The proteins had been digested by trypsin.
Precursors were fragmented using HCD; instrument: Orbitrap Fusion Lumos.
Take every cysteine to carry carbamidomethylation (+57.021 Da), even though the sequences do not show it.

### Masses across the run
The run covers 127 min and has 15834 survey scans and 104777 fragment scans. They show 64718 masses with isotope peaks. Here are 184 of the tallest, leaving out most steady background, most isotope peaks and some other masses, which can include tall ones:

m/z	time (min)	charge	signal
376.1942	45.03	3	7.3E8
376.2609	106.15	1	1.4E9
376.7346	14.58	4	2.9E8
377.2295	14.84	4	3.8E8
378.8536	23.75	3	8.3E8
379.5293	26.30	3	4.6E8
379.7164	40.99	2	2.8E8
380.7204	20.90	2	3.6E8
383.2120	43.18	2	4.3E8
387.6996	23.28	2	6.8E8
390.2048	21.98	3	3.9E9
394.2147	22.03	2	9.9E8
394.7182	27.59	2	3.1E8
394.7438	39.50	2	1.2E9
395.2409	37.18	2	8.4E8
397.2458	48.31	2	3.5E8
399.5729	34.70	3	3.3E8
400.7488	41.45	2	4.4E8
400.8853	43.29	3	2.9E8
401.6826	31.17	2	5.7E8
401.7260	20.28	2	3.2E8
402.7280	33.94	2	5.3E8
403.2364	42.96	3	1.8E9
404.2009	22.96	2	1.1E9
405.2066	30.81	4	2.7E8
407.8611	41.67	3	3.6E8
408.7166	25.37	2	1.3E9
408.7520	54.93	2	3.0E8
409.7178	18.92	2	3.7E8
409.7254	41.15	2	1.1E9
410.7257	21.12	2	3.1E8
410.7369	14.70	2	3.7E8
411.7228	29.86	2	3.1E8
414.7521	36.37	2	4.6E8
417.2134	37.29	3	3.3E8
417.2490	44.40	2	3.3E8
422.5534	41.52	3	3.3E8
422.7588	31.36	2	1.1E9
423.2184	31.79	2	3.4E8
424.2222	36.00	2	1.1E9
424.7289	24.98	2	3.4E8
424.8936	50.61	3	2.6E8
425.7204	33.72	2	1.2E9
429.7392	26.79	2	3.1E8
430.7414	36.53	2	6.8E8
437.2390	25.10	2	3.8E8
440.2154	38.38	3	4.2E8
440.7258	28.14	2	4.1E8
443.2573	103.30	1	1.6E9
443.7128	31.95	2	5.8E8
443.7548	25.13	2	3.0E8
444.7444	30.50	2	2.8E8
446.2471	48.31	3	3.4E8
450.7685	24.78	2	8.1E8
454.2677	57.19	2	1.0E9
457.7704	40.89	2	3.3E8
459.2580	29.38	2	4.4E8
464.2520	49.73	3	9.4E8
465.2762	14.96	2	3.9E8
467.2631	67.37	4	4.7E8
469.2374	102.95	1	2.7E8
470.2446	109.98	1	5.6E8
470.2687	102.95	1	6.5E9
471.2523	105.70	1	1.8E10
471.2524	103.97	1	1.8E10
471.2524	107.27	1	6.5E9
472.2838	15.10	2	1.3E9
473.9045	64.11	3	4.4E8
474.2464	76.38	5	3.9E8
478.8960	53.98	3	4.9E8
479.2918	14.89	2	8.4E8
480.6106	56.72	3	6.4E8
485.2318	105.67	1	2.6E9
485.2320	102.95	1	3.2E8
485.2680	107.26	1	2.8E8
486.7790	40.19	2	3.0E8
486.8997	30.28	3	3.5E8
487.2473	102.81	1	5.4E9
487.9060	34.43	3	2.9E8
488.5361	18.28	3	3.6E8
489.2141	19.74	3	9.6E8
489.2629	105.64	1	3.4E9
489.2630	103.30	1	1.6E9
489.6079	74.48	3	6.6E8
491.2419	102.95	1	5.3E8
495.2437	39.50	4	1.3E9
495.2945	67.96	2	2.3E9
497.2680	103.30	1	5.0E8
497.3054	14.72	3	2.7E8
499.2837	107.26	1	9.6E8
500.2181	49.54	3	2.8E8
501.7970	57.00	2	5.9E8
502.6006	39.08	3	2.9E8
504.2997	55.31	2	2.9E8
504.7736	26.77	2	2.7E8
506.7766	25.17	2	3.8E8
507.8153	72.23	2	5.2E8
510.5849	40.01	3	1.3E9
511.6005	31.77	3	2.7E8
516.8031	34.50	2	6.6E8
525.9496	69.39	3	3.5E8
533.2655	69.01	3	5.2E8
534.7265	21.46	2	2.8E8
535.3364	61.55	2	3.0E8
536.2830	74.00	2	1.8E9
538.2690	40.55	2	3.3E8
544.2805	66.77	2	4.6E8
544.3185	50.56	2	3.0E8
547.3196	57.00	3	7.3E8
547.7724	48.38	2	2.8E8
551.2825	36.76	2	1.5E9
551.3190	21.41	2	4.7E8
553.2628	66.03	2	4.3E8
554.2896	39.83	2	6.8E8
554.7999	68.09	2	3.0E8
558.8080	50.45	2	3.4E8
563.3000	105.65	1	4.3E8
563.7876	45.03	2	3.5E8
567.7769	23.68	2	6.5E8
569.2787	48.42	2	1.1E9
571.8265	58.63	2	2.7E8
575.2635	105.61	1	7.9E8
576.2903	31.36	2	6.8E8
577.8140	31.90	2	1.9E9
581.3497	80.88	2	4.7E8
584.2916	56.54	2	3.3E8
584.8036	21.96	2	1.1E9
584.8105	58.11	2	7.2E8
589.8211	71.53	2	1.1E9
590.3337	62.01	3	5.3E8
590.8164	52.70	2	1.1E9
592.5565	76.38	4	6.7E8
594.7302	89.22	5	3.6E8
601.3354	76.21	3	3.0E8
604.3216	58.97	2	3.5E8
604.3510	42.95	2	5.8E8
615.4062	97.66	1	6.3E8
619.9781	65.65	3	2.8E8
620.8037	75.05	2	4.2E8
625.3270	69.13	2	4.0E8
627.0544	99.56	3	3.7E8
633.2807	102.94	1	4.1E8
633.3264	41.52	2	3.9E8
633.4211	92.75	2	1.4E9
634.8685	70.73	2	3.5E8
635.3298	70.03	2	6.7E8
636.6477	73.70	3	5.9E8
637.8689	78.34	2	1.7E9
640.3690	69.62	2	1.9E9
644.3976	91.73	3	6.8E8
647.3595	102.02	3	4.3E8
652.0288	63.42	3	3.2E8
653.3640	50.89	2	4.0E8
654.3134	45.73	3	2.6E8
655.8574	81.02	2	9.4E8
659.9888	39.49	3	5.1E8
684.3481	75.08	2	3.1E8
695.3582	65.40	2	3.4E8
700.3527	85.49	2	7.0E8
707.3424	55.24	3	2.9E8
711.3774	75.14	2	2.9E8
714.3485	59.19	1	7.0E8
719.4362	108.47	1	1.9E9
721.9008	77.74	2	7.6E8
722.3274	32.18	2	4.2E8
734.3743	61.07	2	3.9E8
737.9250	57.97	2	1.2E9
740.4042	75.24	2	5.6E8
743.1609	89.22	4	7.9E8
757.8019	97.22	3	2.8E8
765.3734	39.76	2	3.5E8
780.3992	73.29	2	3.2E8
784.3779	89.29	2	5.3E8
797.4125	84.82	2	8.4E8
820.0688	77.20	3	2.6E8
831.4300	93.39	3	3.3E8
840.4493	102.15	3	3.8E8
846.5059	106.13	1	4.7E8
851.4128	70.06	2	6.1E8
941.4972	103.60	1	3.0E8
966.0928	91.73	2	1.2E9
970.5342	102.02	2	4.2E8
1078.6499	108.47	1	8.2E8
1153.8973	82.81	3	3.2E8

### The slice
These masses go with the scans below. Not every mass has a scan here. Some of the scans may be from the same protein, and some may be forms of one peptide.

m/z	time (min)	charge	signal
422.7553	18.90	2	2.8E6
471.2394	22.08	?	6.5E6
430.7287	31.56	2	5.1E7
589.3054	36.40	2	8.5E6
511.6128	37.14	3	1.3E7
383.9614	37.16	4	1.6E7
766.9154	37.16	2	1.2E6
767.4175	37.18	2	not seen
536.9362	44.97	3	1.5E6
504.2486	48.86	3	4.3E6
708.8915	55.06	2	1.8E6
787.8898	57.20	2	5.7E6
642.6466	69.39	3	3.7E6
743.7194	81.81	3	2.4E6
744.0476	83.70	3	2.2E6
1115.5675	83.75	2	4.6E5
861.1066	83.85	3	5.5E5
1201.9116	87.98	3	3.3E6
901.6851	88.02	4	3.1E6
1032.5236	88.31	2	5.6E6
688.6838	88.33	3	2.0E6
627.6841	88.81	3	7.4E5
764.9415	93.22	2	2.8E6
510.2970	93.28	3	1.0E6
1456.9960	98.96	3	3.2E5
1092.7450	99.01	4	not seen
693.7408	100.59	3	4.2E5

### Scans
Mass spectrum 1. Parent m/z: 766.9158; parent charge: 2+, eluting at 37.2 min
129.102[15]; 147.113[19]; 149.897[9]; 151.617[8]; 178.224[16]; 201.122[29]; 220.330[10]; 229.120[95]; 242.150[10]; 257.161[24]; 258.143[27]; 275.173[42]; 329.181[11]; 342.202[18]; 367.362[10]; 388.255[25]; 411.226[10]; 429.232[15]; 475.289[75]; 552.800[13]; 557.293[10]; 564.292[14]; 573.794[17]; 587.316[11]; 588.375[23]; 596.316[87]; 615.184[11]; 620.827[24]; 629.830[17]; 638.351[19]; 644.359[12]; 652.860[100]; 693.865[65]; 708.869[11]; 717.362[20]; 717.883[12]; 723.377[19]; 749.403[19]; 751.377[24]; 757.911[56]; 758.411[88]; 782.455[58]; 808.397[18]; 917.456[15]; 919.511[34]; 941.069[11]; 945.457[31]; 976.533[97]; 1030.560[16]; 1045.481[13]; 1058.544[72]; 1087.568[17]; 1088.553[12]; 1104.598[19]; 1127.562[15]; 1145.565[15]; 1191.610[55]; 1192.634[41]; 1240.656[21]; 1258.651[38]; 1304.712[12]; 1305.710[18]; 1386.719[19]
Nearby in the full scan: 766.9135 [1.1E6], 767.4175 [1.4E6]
Matched peaks: 147.113 is y(1) | 275.173 is y(2) | 388.255 is y(3) | 475.289 is y(4) | 588.375 is y(5) | 782.455 is y(7) | 919.511 is y(8) | 976.533 is y(9) | 1104.598 is y(10) | 552.800 is y(10)^2 | 1191.610 is y(11) | 596.316 is y(11)^2 | 1304.712 is y(12) | 652.860 is y(12)^2 | 229.120 is b(2) | 342.202 is b(3) | 429.232 is b(4) | 557.293 is b(5) | 751.377 is b(7) | 808.397 is b(8) | 945.457 is b(9) | 1058.544 is b(10) | 1145.565 is b(11) | 1258.651 is b(12) | 629.830 is b(12)^2 | 1386.719 is b(13) | 693.865 is b(13)^2 | 129.102 is y(1)-18 | 257.161 is y(2)-18 | 258.143 is y(2)-17 | 1087.568 is y(10)-17 | 587.316 is y(11)-18^2 | 708.869 is y(13)-17^2 | 411.226 is b(4)-18 | 1127.562 is b(11)-18 | 564.292 is b(11)-18^2 | 1240.656 is b(12)-18 | 620.827 is b(12)-18^2 | 201.122 is a(2) | 723.377 is a(7) | 917.456 is a(9) | 757.911 is precursor-18^2 | 758.411 is precursor-17^2 | 242.150 is LQ internal | 329.181 is ISQ internal | 1305.710 is y(12) iso1
Proposed sequence: VEISQGHGHISLQK
Confidence: high

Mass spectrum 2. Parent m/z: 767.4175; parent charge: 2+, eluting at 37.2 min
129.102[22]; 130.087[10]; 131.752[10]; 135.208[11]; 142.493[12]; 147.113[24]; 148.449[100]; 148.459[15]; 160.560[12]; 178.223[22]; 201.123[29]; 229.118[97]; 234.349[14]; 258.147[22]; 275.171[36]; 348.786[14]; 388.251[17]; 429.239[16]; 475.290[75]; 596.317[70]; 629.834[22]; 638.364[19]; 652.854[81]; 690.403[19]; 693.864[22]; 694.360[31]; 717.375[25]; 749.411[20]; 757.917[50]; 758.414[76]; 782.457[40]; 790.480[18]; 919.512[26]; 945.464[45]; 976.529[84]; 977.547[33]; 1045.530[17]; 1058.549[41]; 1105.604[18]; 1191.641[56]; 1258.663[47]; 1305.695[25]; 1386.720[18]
Matched peaks: 147.113 is y(1) | 275.171 is y(2) | 388.251 is y(3) | 475.290 is y(4) | 782.457 is y(7) | 919.512 is y(8) | 976.529 is y(9) | 1191.641 is y(11) | 596.317 is y(11)^2 | 652.854 is y(12)^2 | 717.375 is y(13)^2 | 229.118 is b(2) | 429.239 is b(4) | 945.464 is b(9) | 1058.549 is b(10) | 1258.663 is b(12) | 629.834 is b(12)^2 | 1386.720 is b(13) | 693.864 is b(13)^2 | 129.102 is y(1)-18 | 130.087 is y(1)-17 | 258.147 is y(2)-17 | 201.123 is a(2) | 757.917 is precursor-18^2 | 758.414 is precursor-17^2 | 694.360 is b(13)^2 iso1
Proposed sequence: VEISQGHGHISLQK isolated at M+1
Confidence: high

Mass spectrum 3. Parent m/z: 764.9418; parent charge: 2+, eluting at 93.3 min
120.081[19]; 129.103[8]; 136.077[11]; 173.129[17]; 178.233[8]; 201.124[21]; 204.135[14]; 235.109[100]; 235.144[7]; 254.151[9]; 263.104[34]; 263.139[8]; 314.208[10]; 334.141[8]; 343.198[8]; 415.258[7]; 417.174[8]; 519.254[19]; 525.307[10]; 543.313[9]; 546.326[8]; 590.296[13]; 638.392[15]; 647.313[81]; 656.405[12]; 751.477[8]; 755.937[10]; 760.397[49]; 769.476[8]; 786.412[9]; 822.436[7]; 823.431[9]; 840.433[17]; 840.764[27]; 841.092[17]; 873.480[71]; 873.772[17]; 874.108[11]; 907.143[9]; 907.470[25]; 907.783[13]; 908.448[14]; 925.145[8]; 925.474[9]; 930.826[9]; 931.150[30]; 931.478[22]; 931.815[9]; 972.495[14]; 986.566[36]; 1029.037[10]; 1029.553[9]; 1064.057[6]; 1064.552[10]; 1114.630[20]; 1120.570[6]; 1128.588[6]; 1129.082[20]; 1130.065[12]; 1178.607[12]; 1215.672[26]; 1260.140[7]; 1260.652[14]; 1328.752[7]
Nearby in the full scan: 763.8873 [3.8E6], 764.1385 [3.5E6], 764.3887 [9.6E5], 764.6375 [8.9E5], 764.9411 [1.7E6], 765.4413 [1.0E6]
Matched peaks: 519.254 is y(5) | 590.296 is y(6) | 647.313 is y(7) | 760.397 is y(8) | 873.480 is y(9) | 986.566 is y(10) | 1114.630 is y(11) | 1215.672 is y(12) | 1328.752 is y(13) | 201.124 is b(2) | 314.208 is b(3) | 415.258 is b(4) | 543.313 is b(5) | 656.405 is b(6) | 769.476 is b(7) | 525.307 is b(5)-18 | 638.392 is b(6)-18 | 751.477 is b(7)-18 | 173.129 is a(2) | 755.937 is precursor-18^2 | 343.198 is LTQ internal
Proposed sequence: SLLTQILLGAGGETR
Confidence: high

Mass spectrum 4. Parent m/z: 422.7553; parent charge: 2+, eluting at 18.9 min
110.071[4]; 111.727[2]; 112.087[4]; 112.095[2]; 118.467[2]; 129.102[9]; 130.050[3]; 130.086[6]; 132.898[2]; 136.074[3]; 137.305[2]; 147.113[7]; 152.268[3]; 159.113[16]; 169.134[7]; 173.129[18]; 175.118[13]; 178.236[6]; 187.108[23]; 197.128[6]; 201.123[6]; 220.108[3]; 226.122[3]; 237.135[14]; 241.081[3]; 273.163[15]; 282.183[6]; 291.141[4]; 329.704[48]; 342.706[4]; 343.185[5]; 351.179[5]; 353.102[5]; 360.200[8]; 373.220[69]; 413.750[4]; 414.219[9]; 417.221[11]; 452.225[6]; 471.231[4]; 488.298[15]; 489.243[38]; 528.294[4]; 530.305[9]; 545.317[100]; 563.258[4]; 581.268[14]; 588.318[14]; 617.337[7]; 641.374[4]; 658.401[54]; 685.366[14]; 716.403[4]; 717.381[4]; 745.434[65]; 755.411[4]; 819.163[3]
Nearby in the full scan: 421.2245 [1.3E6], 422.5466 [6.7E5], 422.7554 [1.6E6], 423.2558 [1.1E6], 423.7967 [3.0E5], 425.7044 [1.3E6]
Matched peaks: 147.113 is y(1) | 488.298 is y(4) | 545.317 is y(5) | 273.163 is y(5)^2 | 658.401 is y(6) | 329.704 is y(6)^2 | 745.434 is y(7) | 373.220 is y(7)^2 | 187.108 is b(2) | 129.102 is y(1)-18 | 130.086 is y(1)-17 | 528.294 is y(5)-17 | 641.374 is y(6)-17 | 282.183 is b(3)-18 | 159.113 is a(2) | 413.750 is precursor-18^2 | 173.129 is SL-28 internal | 201.123 is SL internal | 112.087 is R-17 immonium
Proposed sequence: VSLGGQRK
Confidence: fairly high
Probable co-eluting peptide: VHNTEPVENAR, charge 3, m/z 422.55; its peaks: 175.118 is y(1) | 237.135 is b(2) | 351.179 is b(3) | 360.200 is y(3) | 452.225 is b(4) | 489.243 is y(4) | 581.268 is b(5) | 685.366 is y(6)

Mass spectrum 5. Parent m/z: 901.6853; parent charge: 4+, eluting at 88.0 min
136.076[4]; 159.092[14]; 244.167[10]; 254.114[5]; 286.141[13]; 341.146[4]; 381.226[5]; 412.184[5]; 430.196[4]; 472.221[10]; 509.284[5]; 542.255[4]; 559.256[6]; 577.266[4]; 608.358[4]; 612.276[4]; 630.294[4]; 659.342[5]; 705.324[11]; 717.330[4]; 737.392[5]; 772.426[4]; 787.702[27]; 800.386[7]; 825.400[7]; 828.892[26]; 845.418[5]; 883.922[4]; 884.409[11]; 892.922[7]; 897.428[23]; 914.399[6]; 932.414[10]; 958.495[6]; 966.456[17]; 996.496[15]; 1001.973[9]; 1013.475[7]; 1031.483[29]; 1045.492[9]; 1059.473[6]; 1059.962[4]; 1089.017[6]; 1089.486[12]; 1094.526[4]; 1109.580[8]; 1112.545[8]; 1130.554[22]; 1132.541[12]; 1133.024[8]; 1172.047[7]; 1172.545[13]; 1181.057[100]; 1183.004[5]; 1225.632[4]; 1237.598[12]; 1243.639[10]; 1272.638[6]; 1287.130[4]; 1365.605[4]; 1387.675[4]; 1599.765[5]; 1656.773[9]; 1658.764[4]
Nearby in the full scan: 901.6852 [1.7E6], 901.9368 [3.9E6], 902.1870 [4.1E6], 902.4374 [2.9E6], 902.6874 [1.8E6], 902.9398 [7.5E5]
Matched peaks: 244.167 is y(2) | 381.226 is y(3) | 509.284 is y(4) | 608.358 is y(5) | 737.392 is y(6) | 897.428 is y(7) | 996.496 is y(8) | 1109.580 is y(9) | 1272.638 is y(10) | 1387.675 is y(11) | 1599.765 is y(13) | 800.386 is y(13)^2 | 1656.773 is y(14) | 828.892 is y(14)^2 | 892.922 is y(15)^2 | 966.456 is y(16)^2 | 1001.973 is y(17)^2 | 1045.492 is y(18)^2 | 1089.017 is y(19)^2 | 1181.057 is y(21)^2 | 787.702 is y(21)^3 | 1237.598 is y(22)^2 | 825.400 is y(22)^3 | 1287.130 is y(23)^2 | 286.141 is b(3) | 472.221 is b(4) | 559.256 is b(5) | 630.294 is b(6) | 717.330 is b(7) | 932.414 is b(9) | 1031.483 is b(10) | 1130.554 is b(11) | 1243.639 is b(12) | 883.922 is y(15)-18^2 | 884.409 is y(15)-17^2 | 1172.047 is y(21)-18^2 | 1172.545 is y(21)-17^2 | 612.276 is b(6)-18 | 914.399 is b(9)-18 | 1013.475 is b(10)-18 | 1112.545 is b(11)-18 | 1225.632 is b(12)-18 | 430.196 is PSSSA internal | 577.266 is PSSSAF internal | 136.076 is Y immonium | 159.092 is W immonium
Proposed sequence: DGLWSASSQVVLPSSSAFQGPDDYLVCEVQHPK
Confidence: high

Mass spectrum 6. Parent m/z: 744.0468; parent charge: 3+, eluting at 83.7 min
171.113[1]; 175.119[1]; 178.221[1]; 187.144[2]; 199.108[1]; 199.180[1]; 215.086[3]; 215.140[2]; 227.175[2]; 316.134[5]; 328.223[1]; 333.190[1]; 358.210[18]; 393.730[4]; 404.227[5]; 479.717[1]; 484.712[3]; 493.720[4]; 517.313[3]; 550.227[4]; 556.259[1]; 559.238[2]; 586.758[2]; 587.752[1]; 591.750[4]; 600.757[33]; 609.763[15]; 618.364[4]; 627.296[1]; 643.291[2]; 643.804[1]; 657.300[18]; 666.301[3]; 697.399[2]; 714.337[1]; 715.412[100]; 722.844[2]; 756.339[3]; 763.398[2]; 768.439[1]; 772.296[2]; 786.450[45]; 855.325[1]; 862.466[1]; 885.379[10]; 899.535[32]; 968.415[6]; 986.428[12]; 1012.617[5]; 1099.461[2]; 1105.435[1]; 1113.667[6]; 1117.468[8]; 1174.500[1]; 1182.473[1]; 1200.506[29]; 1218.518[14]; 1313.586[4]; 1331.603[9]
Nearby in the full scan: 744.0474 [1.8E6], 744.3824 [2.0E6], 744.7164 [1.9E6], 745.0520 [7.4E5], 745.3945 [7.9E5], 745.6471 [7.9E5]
Matched peaks: 175.119 is y(1) | 333.190 is y(3) | 404.227 is y(4) | 517.313 is y(5) | 618.364 is y(6) | 715.412 is y(7) | 358.210 is y(7)^2 | 786.450 is y(8) | 393.730 is y(8)^2 | 899.535 is y(9) | 1012.617 is y(10) | 1113.667 is y(11) | 556.259 is b(5) | 627.296 is b(6) | 756.339 is b(7) | 885.379 is b(8) | 986.428 is b(9) | 1117.468 is b(10) | 1218.518 is b(11) | 1331.603 is b(12) | 697.399 is y(7)-18 | 768.439 is y(8)-18 | 968.415 is b(9)-18 | 1099.461 is b(10)-18 | 1200.506 is b(11)-18 | 1313.586 is b(12)-18 | 171.113 is PT-28 internal | 187.144 is TL-28 internal | 199.108 is PT internal | 199.180 is LL-28 internal | 215.140 is TL internal | 227.175 is LL internal | 328.223 is TLL internal
Proposed sequence: LPQGCAEQ(+0.98)TMTLLAPTLAASR
Confidence: fairly high

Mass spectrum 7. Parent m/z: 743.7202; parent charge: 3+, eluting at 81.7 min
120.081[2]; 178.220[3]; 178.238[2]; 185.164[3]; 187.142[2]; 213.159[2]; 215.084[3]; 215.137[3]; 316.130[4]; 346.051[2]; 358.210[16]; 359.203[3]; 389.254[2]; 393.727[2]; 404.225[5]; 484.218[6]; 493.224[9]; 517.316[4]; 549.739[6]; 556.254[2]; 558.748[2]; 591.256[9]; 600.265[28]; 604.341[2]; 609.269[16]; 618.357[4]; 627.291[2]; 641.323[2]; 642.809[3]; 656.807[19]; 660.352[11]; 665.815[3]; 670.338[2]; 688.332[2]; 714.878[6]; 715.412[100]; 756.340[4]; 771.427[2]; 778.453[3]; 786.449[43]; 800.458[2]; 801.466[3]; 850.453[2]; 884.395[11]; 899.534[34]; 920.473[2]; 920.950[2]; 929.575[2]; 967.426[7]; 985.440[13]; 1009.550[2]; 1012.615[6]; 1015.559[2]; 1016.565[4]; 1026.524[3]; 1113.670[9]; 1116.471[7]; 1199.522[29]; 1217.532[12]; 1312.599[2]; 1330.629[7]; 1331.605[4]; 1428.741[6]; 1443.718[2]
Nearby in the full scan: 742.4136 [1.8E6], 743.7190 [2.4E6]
Against scan 6, the neutral mass is about 0.98 Da lighter. Shared peaks include that scan's y(6), y(7), y(7)^2, y(8), y(8)^2, y(9), y(10) and y(11). Moved by the same mass: that scan's b(8) to 884.395, b(9) to 985.440, b(10) to 1116.471, b(11) to 1217.532, b(12) to 1330.629.
Matched peaks: 404.225 is y(4) | 517.316 is y(5) | 618.357 is y(6) | 715.412 is y(7) | 358.210 is y(7)^2 | 786.449 is y(8) | 393.727 is y(8)^2 | 899.534 is y(9) | 1012.615 is y(10) | 1113.670 is y(11) | 556.254 is b(5) | 627.291 is b(6) | 756.340 is b(7) | 884.395 is b(8) | 985.440 is b(9) | 1116.471 is b(10) | 1217.532 is b(11) | 1330.629 is b(12) | 1443.718 is b(13) | 967.426 is b(9)-18 | 1199.522 is b(11)-18 | 1312.599 is b(12)-18 | 215.137 is TL internal
Proposed sequence: LPQGCAEQTMTLLAPTLAASR
Confidence: fairly high

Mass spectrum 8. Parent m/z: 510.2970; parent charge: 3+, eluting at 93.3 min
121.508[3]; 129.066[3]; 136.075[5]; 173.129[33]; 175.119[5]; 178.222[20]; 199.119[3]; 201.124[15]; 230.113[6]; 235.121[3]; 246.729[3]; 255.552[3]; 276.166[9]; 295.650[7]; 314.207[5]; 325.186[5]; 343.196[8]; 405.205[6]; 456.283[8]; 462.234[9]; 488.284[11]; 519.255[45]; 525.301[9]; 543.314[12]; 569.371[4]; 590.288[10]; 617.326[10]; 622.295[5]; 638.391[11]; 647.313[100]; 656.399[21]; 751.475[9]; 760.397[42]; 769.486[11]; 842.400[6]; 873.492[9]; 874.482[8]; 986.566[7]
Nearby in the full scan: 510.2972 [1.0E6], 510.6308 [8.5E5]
The same neutral mass as scan 3, at another charge and at about the same time. Recurring here: that scan's b(6), b(7), y(5), y(6), y(7), y(8), y(9) and y(10).
Matched peaks: 175.119 is y(1) | 276.166 is y(2) | 405.205 is y(3) | 462.234 is y(4) | 519.255 is y(5) | 590.288 is y(6) | 295.650 is y(6)^2 | 647.313 is y(7) | 760.397 is y(8) | 873.492 is y(9) | 986.566 is y(10) | 201.124 is b(2) | 314.207 is b(3) | 543.314 is b(5) | 656.399 is b(6) | 769.486 is b(7) | 525.301 is b(5)-18 | 638.391 is b(6)-18 | 751.475 is b(7)-18 | 173.129 is a(2) | 129.066 is GA internal | 230.113 is TQ internal | 325.186 is LTQ-18 internal | 343.196 is LTQ internal | 456.283 is LLTQ internal
Proposed sequence: SLLTQILLGAGGETR
Confidence: high

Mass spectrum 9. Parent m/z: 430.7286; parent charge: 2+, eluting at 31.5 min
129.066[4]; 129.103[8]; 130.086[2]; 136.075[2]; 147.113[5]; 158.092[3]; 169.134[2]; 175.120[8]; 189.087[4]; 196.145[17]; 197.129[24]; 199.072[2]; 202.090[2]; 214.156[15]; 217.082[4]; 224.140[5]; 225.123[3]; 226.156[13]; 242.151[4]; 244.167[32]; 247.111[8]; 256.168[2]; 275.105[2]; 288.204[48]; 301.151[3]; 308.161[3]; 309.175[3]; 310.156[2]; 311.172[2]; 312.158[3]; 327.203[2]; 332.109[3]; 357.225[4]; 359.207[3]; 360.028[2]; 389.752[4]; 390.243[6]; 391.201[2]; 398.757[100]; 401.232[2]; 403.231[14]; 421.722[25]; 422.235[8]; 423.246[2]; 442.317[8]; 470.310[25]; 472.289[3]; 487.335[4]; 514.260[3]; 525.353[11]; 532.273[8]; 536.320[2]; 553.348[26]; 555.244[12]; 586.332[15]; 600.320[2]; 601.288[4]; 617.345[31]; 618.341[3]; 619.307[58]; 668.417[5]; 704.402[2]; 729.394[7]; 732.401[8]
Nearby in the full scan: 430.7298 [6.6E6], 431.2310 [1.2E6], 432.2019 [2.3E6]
Matched peaks: 175.120 is y(1) | 288.204 is y(2) | 403.231 is y(3) | 532.273 is y(4) | 619.307 is y(5) | 310.156 is y(5)^2 | 242.151 is b(2) | 158.092 is y(1)-17 | 514.260 is y(4)-18 | 301.151 is y(5)-18^2 | 224.140 is b(2)-18 | 225.123 is b(2)-17 | 311.172 is b(3)-18 | 312.158 is b(3)-17 | 555.244 is b(5)-18 | 214.156 is a(2) | 421.722 is precursor-18^2 | 332.109 is SED internal
Proposed sequence: QISEDLR
Confidence: high

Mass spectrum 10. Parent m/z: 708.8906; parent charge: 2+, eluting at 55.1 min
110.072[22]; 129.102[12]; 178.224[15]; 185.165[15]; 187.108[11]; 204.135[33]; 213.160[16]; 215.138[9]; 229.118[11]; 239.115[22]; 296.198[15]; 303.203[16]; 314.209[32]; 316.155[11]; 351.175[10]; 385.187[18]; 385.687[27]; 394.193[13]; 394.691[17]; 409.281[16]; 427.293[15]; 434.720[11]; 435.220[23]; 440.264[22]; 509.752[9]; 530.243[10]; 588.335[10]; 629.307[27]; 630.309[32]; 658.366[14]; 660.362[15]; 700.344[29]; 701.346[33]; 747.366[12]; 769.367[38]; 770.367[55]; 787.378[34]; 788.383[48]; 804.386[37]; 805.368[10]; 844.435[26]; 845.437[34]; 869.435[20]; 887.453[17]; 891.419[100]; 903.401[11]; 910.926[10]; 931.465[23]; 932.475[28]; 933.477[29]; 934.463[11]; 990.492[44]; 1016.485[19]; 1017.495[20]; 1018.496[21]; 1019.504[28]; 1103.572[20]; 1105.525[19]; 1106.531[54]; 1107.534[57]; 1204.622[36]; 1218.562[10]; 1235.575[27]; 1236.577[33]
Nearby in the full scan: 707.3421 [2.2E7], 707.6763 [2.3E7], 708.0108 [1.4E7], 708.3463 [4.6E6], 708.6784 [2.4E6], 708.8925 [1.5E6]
Matched peaks: 747.366 is y(7) | 804.386 is y(8) | 891.419 is y(9) | 990.492 is y(10) | 1103.572 is y(11) | 1204.622 is y(12) | 213.160 is b(2) | 314.209 is b(3) | 427.293 is b(4) | 296.198 is b(3)-18 | 409.281 is b(4)-18 | 185.165 is a(2)
Proposed sequence: IVTLVSGSAAEVDR
Confidence: fairly high
Probable co-eluting peptide: HTFSGVASVESSSGEAFHVGK, charge 3, m/z 707.34; its peaks: 204.135 is y(2) | 239.115 is b(2) | 303.203 is y(3) | 440.264 is y(4) | 629.307 is b(6) | 658.366 is y(6) | 700.344 is b(7) | 787.378 is b(8) | 844.435 is y(8) | 931.465 is y(9) | 1018.496 is y(10) | 1105.525 is y(11)

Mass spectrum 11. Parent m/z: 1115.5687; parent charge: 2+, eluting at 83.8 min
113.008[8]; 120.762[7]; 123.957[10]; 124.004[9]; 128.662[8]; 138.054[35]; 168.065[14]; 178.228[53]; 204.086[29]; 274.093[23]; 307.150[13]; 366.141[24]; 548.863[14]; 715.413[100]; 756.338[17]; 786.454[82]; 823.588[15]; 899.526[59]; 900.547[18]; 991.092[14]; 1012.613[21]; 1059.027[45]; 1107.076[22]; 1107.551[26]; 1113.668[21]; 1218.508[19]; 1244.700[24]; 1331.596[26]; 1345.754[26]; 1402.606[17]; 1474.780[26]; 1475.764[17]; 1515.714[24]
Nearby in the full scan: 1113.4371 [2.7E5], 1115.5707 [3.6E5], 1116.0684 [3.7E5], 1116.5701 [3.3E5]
The same neutral mass as scan 6, in a different charge state and at about the same time. The peaks in common include that scan's b(7), b(11), b(12), y(7), y(8), y(9), y(10) and y(11).
Matched peaks: 715.413 is y(7) | 786.454 is y(8) | 899.526 is y(9) | 1012.613 is y(10) | 1113.668 is y(11) | 1244.700 is y(12) | 1345.754 is y(13) | 1474.780 is y(14) | 1059.027 is y(20)^2 | 756.338 is b(7) | 1218.508 is b(11) | 1331.596 is b(12) | 1515.714 is b(14)
Proposed sequence: LPQGCAEQ(+0.98)TMTLLAPTLAASR
Confidence: fairly high

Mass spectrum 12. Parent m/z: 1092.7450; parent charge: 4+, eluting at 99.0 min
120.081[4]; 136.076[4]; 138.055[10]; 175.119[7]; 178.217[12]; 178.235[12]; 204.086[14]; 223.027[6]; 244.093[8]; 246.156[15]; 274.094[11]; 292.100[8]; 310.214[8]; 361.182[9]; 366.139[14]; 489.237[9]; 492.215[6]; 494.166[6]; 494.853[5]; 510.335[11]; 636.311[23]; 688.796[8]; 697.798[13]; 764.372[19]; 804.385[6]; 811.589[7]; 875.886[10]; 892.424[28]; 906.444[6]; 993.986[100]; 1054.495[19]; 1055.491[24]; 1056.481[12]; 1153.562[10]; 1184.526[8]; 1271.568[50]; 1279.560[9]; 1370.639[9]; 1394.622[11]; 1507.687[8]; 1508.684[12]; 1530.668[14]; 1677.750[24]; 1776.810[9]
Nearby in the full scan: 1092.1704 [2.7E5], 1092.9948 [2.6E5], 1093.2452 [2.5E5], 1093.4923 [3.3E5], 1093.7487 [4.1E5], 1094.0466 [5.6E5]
Matched peaks: 175.119 is y(1) | 246.156 is y(2) | 361.182 is y(3) | 489.237 is y(4) | 636.311 is y(5) | 764.372 is y(6) | 892.424 is y(7) | 1055.491 is y(8) | 1184.526 is y(9) | 1271.568 is y(10) | 1370.639 is y(11) | 804.385 is b(6) | 1279.560 is b(11) | 697.798 is b(12)^2 | 1507.687 is b(13) | 875.886 is b(15)^2 | 688.796 is b(12)-18^2 | 244.093 is NE internal | 120.081 is F immonium | 136.076 is Y immonium | 1508.684 is b(13) iso1
Proposed sequence: AFVHWYTGEGMDINEFTEAESNIQDLVSEYQQFQDAR
Confidence: fairly high

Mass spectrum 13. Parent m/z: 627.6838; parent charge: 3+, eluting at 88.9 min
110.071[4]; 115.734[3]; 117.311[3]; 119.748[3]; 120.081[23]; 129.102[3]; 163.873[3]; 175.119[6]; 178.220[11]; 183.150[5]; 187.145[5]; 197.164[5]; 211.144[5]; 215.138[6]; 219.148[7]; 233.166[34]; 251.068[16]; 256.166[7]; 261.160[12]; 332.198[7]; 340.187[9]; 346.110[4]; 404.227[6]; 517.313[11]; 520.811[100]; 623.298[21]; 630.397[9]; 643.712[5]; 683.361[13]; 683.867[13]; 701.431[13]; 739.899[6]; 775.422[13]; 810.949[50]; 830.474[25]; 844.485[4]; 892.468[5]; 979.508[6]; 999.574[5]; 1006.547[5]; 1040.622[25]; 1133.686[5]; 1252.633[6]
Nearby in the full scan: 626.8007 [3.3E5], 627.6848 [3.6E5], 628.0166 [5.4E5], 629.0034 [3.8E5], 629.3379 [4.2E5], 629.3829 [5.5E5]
Matched peaks: 175.119 is y(1) | 623.298 is y(5) | 979.508 is y(8) | 1252.633 is y(11) | 683.361 is y(12)^2 | 739.899 is y(13)^2 | 775.422 is y(14)^2 | 810.949 is y(15)^2 | 261.160 is b(2) | 332.198 is b(3) | 233.166 is a(2) | 256.166 is LAA internal | 120.081 is F immonium | 683.867 is y(12)^2 iso1
Proposed sequence: FLAAIISSVDKIPYGMR
Confidence: high

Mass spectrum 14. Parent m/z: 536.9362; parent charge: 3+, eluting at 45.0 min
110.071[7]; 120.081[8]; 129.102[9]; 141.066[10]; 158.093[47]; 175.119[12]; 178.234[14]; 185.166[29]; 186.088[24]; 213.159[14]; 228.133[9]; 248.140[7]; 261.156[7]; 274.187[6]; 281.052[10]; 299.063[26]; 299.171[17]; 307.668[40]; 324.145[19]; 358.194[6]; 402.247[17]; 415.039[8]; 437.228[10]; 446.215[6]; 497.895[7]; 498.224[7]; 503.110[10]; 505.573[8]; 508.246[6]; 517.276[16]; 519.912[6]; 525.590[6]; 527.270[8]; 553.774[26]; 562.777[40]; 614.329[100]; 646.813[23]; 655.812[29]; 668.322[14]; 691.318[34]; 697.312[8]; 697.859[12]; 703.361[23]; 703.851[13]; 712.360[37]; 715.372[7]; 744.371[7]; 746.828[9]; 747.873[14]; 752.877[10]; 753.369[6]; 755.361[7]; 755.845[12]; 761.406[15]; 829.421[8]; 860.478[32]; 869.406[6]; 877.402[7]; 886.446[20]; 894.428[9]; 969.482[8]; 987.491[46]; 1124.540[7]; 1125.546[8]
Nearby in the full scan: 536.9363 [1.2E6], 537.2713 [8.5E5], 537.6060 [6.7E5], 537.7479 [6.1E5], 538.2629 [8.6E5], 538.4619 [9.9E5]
Matched peaks: 175.119 is y(1) | 274.187 is y(2) | 402.247 is y(3) | 517.276 is y(4) | 614.329 is y(5) | 307.668 is y(5)^2 | 715.372 is y(6) | 358.194 is y(6)^2 | 829.421 is y(7) | 886.446 is y(8) | 987.491 is y(9) | 1124.540 is y(10) | 562.777 is y(10)^2 | 655.812 is y(11)^2 | 712.360 is y(12)^2 | 747.873 is y(13)^2 | 186.088 is b(2) | 299.171 is b(3) | 894.428 is b(8) | 869.406 is y(8)-17 | 969.482 is y(9)-18 | 553.774 is y(10)-18^2 | 646.813 is y(11)-18^2 | 703.361 is y(12)-18^2 | 703.851 is y(12)-17^2 | 877.402 is b(8)-17 | 158.093 is a(2) | 228.133 is QV internal | 324.145 is WH internal | 437.228 is LWH internal | 110.071 is H immonium | 1125.546 is y(10) iso1
Proposed sequence: NALWHTGNTPDQVR
Confidence: high

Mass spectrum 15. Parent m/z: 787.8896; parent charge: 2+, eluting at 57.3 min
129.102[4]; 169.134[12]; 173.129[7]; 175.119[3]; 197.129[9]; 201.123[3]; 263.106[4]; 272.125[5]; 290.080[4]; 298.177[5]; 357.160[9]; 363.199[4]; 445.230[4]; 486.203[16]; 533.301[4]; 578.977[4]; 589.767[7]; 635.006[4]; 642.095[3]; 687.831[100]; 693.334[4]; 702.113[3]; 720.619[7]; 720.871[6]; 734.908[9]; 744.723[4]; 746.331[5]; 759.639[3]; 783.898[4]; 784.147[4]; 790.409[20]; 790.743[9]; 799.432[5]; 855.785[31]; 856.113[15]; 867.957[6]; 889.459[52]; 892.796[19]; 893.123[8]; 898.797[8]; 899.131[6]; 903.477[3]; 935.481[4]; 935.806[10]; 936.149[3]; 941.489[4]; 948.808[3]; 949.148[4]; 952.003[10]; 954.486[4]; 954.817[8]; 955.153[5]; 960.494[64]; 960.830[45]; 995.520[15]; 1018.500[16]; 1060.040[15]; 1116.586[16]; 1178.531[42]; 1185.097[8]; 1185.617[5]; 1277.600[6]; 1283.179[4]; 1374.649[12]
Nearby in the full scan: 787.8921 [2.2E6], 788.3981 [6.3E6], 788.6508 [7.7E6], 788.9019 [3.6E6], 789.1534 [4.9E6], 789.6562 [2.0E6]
Matched peaks: 175.119 is y(1) | 363.199 is y(3) | 533.301 is y(5) | 693.334 is y(6) | 889.459 is y(8) | 445.230 is y(8)^2 | 1018.500 is y(9) | 1178.531 is y(10) | 589.767 is y(10)^2 | 1277.600 is y(11) | 1374.649 is y(12) | 687.831 is y(12)^2 | 201.123 is b(2) | 298.177 is b(3) | 173.129 is a(2) | 357.160 is PVC internal | 486.203 is PVCE internal
Proposed sequence: SLPVCEPVCGISTR
Confidence: high

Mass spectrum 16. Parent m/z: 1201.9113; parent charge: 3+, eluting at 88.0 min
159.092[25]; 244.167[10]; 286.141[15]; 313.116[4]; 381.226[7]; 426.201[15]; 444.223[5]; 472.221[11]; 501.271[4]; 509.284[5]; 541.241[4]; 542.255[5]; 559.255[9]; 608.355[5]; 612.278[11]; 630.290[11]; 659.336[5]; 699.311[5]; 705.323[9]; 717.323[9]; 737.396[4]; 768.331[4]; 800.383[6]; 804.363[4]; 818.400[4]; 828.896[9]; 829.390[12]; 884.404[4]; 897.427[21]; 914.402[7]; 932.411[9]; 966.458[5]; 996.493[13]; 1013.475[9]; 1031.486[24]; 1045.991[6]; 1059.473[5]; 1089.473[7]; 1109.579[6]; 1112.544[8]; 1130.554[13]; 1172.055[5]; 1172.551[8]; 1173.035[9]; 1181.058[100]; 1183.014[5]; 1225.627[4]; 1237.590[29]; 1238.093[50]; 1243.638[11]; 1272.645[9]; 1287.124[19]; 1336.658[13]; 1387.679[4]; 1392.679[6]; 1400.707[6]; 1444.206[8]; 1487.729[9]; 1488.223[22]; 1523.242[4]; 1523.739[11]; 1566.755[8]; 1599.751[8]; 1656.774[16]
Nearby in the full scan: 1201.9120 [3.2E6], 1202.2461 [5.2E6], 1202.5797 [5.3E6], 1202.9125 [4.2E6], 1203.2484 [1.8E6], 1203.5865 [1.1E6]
Same neutral mass as scan 5, in a different charge state and at about the same time. The peaks in common include scan 5's y(13), y(13)^2, y(14), y(14)^2, y(16)^2, y(21)^2, y(22)^2 and y(23)^2.
Matched peaks: 244.167 is y(2) | 381.226 is y(3) | 509.284 is y(4) | 608.355 is y(5) | 737.396 is y(6) | 897.427 is y(7) | 996.493 is y(8) | 1109.579 is y(9) | 1272.645 is y(10) | 1387.679 is y(11) | 1599.751 is y(13) | 800.383 is y(13)^2 | 1656.774 is y(14) | 828.896 is y(14)^2 | 966.458 is y(16)^2 | 1181.058 is y(21)^2 | 1237.590 is y(22)^2 | 1287.124 is y(23)^2 | 1336.658 is y(24)^2 | 1444.206 is y(26)^2 | 1487.729 is y(27)^2 | 1523.242 is y(28)^2 | 1566.755 is y(29)^2 | 286.141 is b(3) | 472.221 is b(4) | 559.255 is b(5) | 630.290 is b(6) | 717.323 is b(7) | 804.363 is b(8) | 932.411 is b(9) | 1031.486 is b(10) | 1130.554 is b(11) | 1243.638 is b(12) | 884.404 is y(15)-17^2 | 1172.055 is y(21)-18^2 | 541.241 is b(5)-18 | 612.278 is b(6)-18 | 699.311 is b(7)-18 | 914.402 is b(9)-18 | 1013.475 is b(10)-18 | 1112.544 is b(11)-18 | 1225.627 is b(12)-18 | 444.223 is a(4) | 159.092 is W immonium | 829.390 is y(14)^2 iso1 | 1172.551 is y(21)-18^2 iso1 | 1238.093 is y(22)^2 iso1 | 1488.223 is y(27)^2 iso1 | 1523.739 is y(28)^2 iso1
Proposed sequence: DGLWSASSQVVLPSSSAFQGPDDYLVCEVQHPK
Confidence: high

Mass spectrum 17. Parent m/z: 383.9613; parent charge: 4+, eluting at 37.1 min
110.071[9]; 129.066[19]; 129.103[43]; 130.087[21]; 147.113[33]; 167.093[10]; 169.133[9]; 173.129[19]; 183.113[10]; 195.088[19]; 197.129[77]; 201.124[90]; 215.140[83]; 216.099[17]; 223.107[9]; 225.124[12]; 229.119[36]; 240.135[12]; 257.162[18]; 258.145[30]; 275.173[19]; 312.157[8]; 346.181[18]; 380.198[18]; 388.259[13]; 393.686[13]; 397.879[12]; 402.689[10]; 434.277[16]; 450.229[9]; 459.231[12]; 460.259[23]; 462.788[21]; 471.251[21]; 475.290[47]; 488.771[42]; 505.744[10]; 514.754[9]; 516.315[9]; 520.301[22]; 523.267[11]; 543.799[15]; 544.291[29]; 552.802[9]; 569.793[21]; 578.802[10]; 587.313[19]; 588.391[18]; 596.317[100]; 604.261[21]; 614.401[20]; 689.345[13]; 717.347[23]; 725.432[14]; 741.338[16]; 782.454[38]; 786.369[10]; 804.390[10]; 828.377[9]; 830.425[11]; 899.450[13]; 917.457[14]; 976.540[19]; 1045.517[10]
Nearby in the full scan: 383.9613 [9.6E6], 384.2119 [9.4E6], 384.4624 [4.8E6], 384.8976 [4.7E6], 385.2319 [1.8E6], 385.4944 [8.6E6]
Same neutral mass as scan 1, at another charge and at about the same time. Shared peaks include that scan's y(1), y(2), y(3), y(4), y(7), y(9), y(10)^2 and y(11)^2.
Matched peaks: 147.113 is y(1) | 275.173 is y(2) | 388.259 is y(3) | 475.290 is y(4) | 725.432 is y(6) | 782.454 is y(7) | 460.259 is y(8)^2 | 976.540 is y(9) | 488.771 is y(9)^2 | 552.802 is y(10)^2 | 596.317 is y(11)^2 | 397.879 is y(11)^3 | 229.119 is b(2) | 129.103 is y(1)-18 | 130.087 is y(1)-17 | 257.162 is y(2)-18 | 258.145 is y(2)-17 | 543.799 is y(10)-18^2 | 544.291 is y(10)-17^2 | 587.313 is y(11)-18^2 | 201.124 is a(2) | 167.093 is GH-28 internal | 195.088 is GH internal | 216.099 is SQ internal | 110.071 is H immonium
Proposed sequence: VEISQGHGHISLQK
Confidence: high

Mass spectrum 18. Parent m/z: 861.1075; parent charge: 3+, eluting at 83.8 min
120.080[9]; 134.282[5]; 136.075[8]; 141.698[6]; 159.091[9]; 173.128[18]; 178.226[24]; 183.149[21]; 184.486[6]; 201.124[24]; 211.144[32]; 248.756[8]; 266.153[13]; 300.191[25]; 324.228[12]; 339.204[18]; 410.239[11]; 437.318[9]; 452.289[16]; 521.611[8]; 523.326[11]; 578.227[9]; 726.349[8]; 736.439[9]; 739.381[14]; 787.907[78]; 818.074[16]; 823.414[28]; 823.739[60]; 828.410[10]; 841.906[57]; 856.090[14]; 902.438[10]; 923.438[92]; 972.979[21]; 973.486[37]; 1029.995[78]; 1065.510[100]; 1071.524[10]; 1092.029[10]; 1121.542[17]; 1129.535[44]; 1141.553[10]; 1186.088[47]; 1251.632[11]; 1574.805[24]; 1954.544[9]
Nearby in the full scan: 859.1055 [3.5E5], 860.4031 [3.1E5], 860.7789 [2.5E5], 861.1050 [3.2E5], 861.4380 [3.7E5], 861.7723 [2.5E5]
Matched peaks: 266.153 is y(4)^2 | 841.906 is y(14)^2 | 923.438 is y(15)^2 | 972.979 is y(16)^2 | 1029.995 is y(17)^2 | 1065.510 is y(18)^2 | 1129.535 is y(19)^2 | 1186.088 is y(20)^2 | 823.414 is y(21)^3 | 211.144 is b(2) | 324.228 is b(3) | 452.289 is b(4) | 523.326 is b(5) | 736.439 is b(7) | 183.149 is a(2) | 339.204 is PLQ internal | 410.239 is PLQA internal | 136.075 is Y immonium | 973.486 is y(16)^2 iso1
Proposed sequence: LPLQANVYPMTTMAYIQDAERR
Confidence: fairly high

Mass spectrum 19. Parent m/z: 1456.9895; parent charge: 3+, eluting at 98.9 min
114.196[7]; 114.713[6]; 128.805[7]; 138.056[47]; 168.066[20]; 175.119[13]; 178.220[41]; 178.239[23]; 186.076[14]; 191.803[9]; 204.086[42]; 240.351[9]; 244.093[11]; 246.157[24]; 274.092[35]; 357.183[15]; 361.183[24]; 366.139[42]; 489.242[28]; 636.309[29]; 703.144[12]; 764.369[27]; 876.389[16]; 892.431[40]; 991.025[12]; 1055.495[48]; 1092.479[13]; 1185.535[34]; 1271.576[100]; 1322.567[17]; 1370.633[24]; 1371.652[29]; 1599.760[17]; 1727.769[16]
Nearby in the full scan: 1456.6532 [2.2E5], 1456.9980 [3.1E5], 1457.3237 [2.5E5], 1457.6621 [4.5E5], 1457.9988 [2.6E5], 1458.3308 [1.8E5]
Matched peaks: 175.119 is y(1) | 246.157 is y(2) | 361.183 is y(3) | 489.242 is y(4) | 636.309 is y(5) | 764.369 is y(6) | 892.431 is y(7) | 1055.495 is y(8) | 1271.576 is y(10) | 1370.633 is y(11) | 1185.535 is y(20)^2 | 244.093 is NE internal
Proposed sequence: AFVHWYTGEGMDINEFTEAESNIQDLVSEYQQFQDAR isolated at M+1
Confidence: very low
Alternatives: AFVHWYTGEGMDIN(+0.98)EFTEAESNIQDLVSEYQQFQDAR [very low]; AFVHWYTGEGMDINEFTEAESNIQ(+0.98)DLVSEYQQFQDAR [very low]; AFVHWYTGEGMDINEFTEAESN(+0.98)IQDLVSEYQQFQDAR [very low]

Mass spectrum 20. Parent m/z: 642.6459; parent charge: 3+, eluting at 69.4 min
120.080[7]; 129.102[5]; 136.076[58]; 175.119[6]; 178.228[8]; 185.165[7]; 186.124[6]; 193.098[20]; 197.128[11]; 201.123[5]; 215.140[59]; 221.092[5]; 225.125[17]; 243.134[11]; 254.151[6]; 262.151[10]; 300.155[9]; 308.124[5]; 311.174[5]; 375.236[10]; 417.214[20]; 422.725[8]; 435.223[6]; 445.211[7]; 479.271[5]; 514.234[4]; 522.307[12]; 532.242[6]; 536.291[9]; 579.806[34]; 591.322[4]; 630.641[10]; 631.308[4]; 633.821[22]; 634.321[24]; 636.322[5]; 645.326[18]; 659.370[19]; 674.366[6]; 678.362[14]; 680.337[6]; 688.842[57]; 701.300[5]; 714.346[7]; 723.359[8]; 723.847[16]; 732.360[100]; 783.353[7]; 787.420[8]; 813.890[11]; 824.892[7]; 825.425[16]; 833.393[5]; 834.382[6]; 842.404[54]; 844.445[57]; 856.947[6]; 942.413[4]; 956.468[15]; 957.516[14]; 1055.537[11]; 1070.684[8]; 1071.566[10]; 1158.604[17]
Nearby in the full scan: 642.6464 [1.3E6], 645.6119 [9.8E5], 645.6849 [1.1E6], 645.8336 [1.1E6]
Matched peaks: 175.119 is y(1) | 262.151 is y(2) | 375.236 is y(3) | 522.307 is y(4) | 659.370 is y(5) | 787.420 is y(6) | 844.445 is y(7) | 422.725 is y(7)^2 | 957.516 is y(8) | 479.271 is y(8)^2 | 1071.566 is y(9) | 536.291 is y(9)^2 | 1158.604 is y(10) | 579.806 is y(10)^2 | 645.326 is y(11)^2 | 688.842 is y(12)^2 | 732.360 is y(13)^2 | 813.890 is y(14)^2 | 842.404 is y(15)^2 | 243.134 is b(2) | 300.155 is b(3) | 636.322 is y(11)-18^2 | 680.337 is y(12)-17^2 | 723.359 is y(13)-18^2 | 723.847 is y(13)-17^2 | 833.393 is y(15)-18^2 | 225.125 is b(2)-18 | 445.211 is b(4)-18 | 532.242 is b(5)-18 | 215.140 is a(2) | 193.098 is GY-28 internal | 201.123 is IS internal | 221.092 is GY internal | 308.124 is GYS internal | 120.080 is F immonium | 136.076 is Y immonium
Proposed sequence: ELGYSSMSNIGQHFISR
Confidence: high

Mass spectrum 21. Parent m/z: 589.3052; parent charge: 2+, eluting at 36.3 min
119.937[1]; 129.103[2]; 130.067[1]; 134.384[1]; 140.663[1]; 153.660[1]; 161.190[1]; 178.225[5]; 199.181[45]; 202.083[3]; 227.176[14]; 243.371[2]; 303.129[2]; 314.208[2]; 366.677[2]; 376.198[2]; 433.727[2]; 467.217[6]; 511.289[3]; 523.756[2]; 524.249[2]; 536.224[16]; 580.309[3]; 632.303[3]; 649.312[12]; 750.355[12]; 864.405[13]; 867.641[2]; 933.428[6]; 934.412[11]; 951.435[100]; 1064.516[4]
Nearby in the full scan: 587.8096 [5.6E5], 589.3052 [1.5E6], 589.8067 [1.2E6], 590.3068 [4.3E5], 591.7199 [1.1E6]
Matched peaks: 376.198 is y(3) | 536.224 is y(4) | 649.312 is y(5) | 750.355 is y(6) | 864.405 is y(7) | 951.435 is y(8) | 1064.516 is y(9) | 227.176 is b(2) | 314.208 is b(3) | 366.677 is y(6)-18^2 | 933.428 is y(8)-18 | 934.412 is y(8)-17 | 467.217 is y(8)-18^2 | 523.756 is y(9)-18^2 | 524.249 is y(9)-17^2 | 511.289 is b(5)-18 | 199.181 is a(2) | 580.309 is precursor-18^2 | 202.083 is SN internal | 303.129 is SNT internal
Proposed sequence: LISNTICNSR
Confidence: high

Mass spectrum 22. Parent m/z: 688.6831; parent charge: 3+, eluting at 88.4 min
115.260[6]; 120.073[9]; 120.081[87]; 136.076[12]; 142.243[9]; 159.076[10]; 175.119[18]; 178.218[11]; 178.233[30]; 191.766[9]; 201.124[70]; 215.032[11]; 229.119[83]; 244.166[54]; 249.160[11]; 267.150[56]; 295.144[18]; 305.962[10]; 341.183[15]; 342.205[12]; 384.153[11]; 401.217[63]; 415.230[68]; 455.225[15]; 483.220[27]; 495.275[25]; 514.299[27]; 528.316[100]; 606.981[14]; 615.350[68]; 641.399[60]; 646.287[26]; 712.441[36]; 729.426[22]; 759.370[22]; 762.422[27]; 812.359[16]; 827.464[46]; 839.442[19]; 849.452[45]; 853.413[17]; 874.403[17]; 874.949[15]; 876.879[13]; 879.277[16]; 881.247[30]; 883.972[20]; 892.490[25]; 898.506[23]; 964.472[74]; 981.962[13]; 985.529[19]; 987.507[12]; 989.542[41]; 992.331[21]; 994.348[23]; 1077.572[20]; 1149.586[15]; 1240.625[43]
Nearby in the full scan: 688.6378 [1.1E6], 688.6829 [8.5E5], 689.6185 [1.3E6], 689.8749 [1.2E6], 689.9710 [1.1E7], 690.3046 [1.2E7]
Matched peaks: 175.119 is y(1) | 401.217 is y(3) | 514.299 is y(4) | 615.350 is y(5) | 762.422 is y(6) | 849.452 is y(7) | 964.472 is y(8) | 1077.572 is y(9) | 1240.625 is y(10) | 229.119 is b(2) | 342.205 is b(3) | 853.413 is y(15)-17^2 | 201.124 is a(2) | 384.153 is PDNG internal | 483.220 is PDNGV internal | 646.287 is PDNGVY internal | 120.081 is F immonium | 136.076 is Y immonium
Proposed sequence: DLLPDNGVYIDSFTLPER
Confidence: high

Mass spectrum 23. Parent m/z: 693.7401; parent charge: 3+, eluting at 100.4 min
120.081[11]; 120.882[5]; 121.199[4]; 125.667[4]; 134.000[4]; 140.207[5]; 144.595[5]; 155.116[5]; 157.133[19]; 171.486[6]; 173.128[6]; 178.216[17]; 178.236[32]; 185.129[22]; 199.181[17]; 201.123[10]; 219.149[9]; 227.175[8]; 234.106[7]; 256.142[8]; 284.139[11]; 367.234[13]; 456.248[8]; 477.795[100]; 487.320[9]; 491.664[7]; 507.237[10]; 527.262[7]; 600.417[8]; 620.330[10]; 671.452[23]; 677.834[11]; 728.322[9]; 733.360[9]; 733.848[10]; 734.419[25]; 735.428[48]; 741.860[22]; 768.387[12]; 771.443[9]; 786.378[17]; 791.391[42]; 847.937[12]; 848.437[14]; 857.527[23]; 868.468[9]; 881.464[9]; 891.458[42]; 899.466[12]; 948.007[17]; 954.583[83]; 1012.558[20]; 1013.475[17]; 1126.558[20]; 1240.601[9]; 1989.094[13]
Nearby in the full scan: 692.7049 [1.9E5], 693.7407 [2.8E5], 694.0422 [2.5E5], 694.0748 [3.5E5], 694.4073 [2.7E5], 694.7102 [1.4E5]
Matched peaks: 487.320 is y(4) | 600.417 is y(5) | 671.452 is y(6) | 857.527 is y(7) | 954.583 is y(8) | 477.795 is y(8)^2 | 227.175 is b(2) | 771.443 is b(7) | 1012.558 is b(10) | 199.181 is a(2) | 120.081 is F immonium
Proposed sequence: LLPAFQTPSGIPWALLNIK
Confidence: fairly high

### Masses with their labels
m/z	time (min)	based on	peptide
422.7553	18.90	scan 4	VSLGGQRK
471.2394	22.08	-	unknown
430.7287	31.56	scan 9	QISEDLR
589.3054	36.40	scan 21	LISNTICNSR
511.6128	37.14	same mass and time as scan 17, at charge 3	VEISQGHGHISLQK
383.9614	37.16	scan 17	VEISQGHGHISLQK
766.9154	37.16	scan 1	VEISQGHGHISLQK
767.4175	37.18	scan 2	VEISQGHGHISLQK isolated at M+1
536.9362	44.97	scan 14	NALWHTGNTPDQVR
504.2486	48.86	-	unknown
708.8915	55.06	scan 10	IVTLVSGSAAEVDR
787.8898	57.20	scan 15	SLPVCEPVCGISTR
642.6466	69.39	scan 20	ELGYSSMSNIGQHFISR
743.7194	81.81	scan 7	LPQGCAEQTMTLLAPTLAASR
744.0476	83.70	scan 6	LPQGCAEQ(+0.98)TMTLLAPTLAASR
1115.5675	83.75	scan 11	LPQGCAEQ(+0.98)TMTLLAPTLAASR
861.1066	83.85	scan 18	LPLQANVYPMTTMAYIQDAERR
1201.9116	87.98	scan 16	DGLWSASSQVVLPSSSAFQGPDDYLVCEVQHPK
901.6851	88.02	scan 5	DGLWSASSQVVLPSSSAFQGPDDYLVCEVQHPK
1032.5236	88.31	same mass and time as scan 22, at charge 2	DLLPDNGVYIDSFTLPER
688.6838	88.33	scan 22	DLLPDNGVYIDSFTLPER
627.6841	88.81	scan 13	FLAAIISSVDKIPYGMR
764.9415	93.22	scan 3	SLLTQILLGAGGETR
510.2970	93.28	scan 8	SLLTQILLGAGGETR
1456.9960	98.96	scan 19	AFVHWYTGEGMDINEFTEAESNIQDLVSEYQQFQDAR isolated at M+1 (uncertain)
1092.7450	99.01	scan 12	AFVHWYTGEGMDINEFTEAESNIQDLVSEYQQFQDAR
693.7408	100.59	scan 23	LLPAFQTPSGIPWALLNIK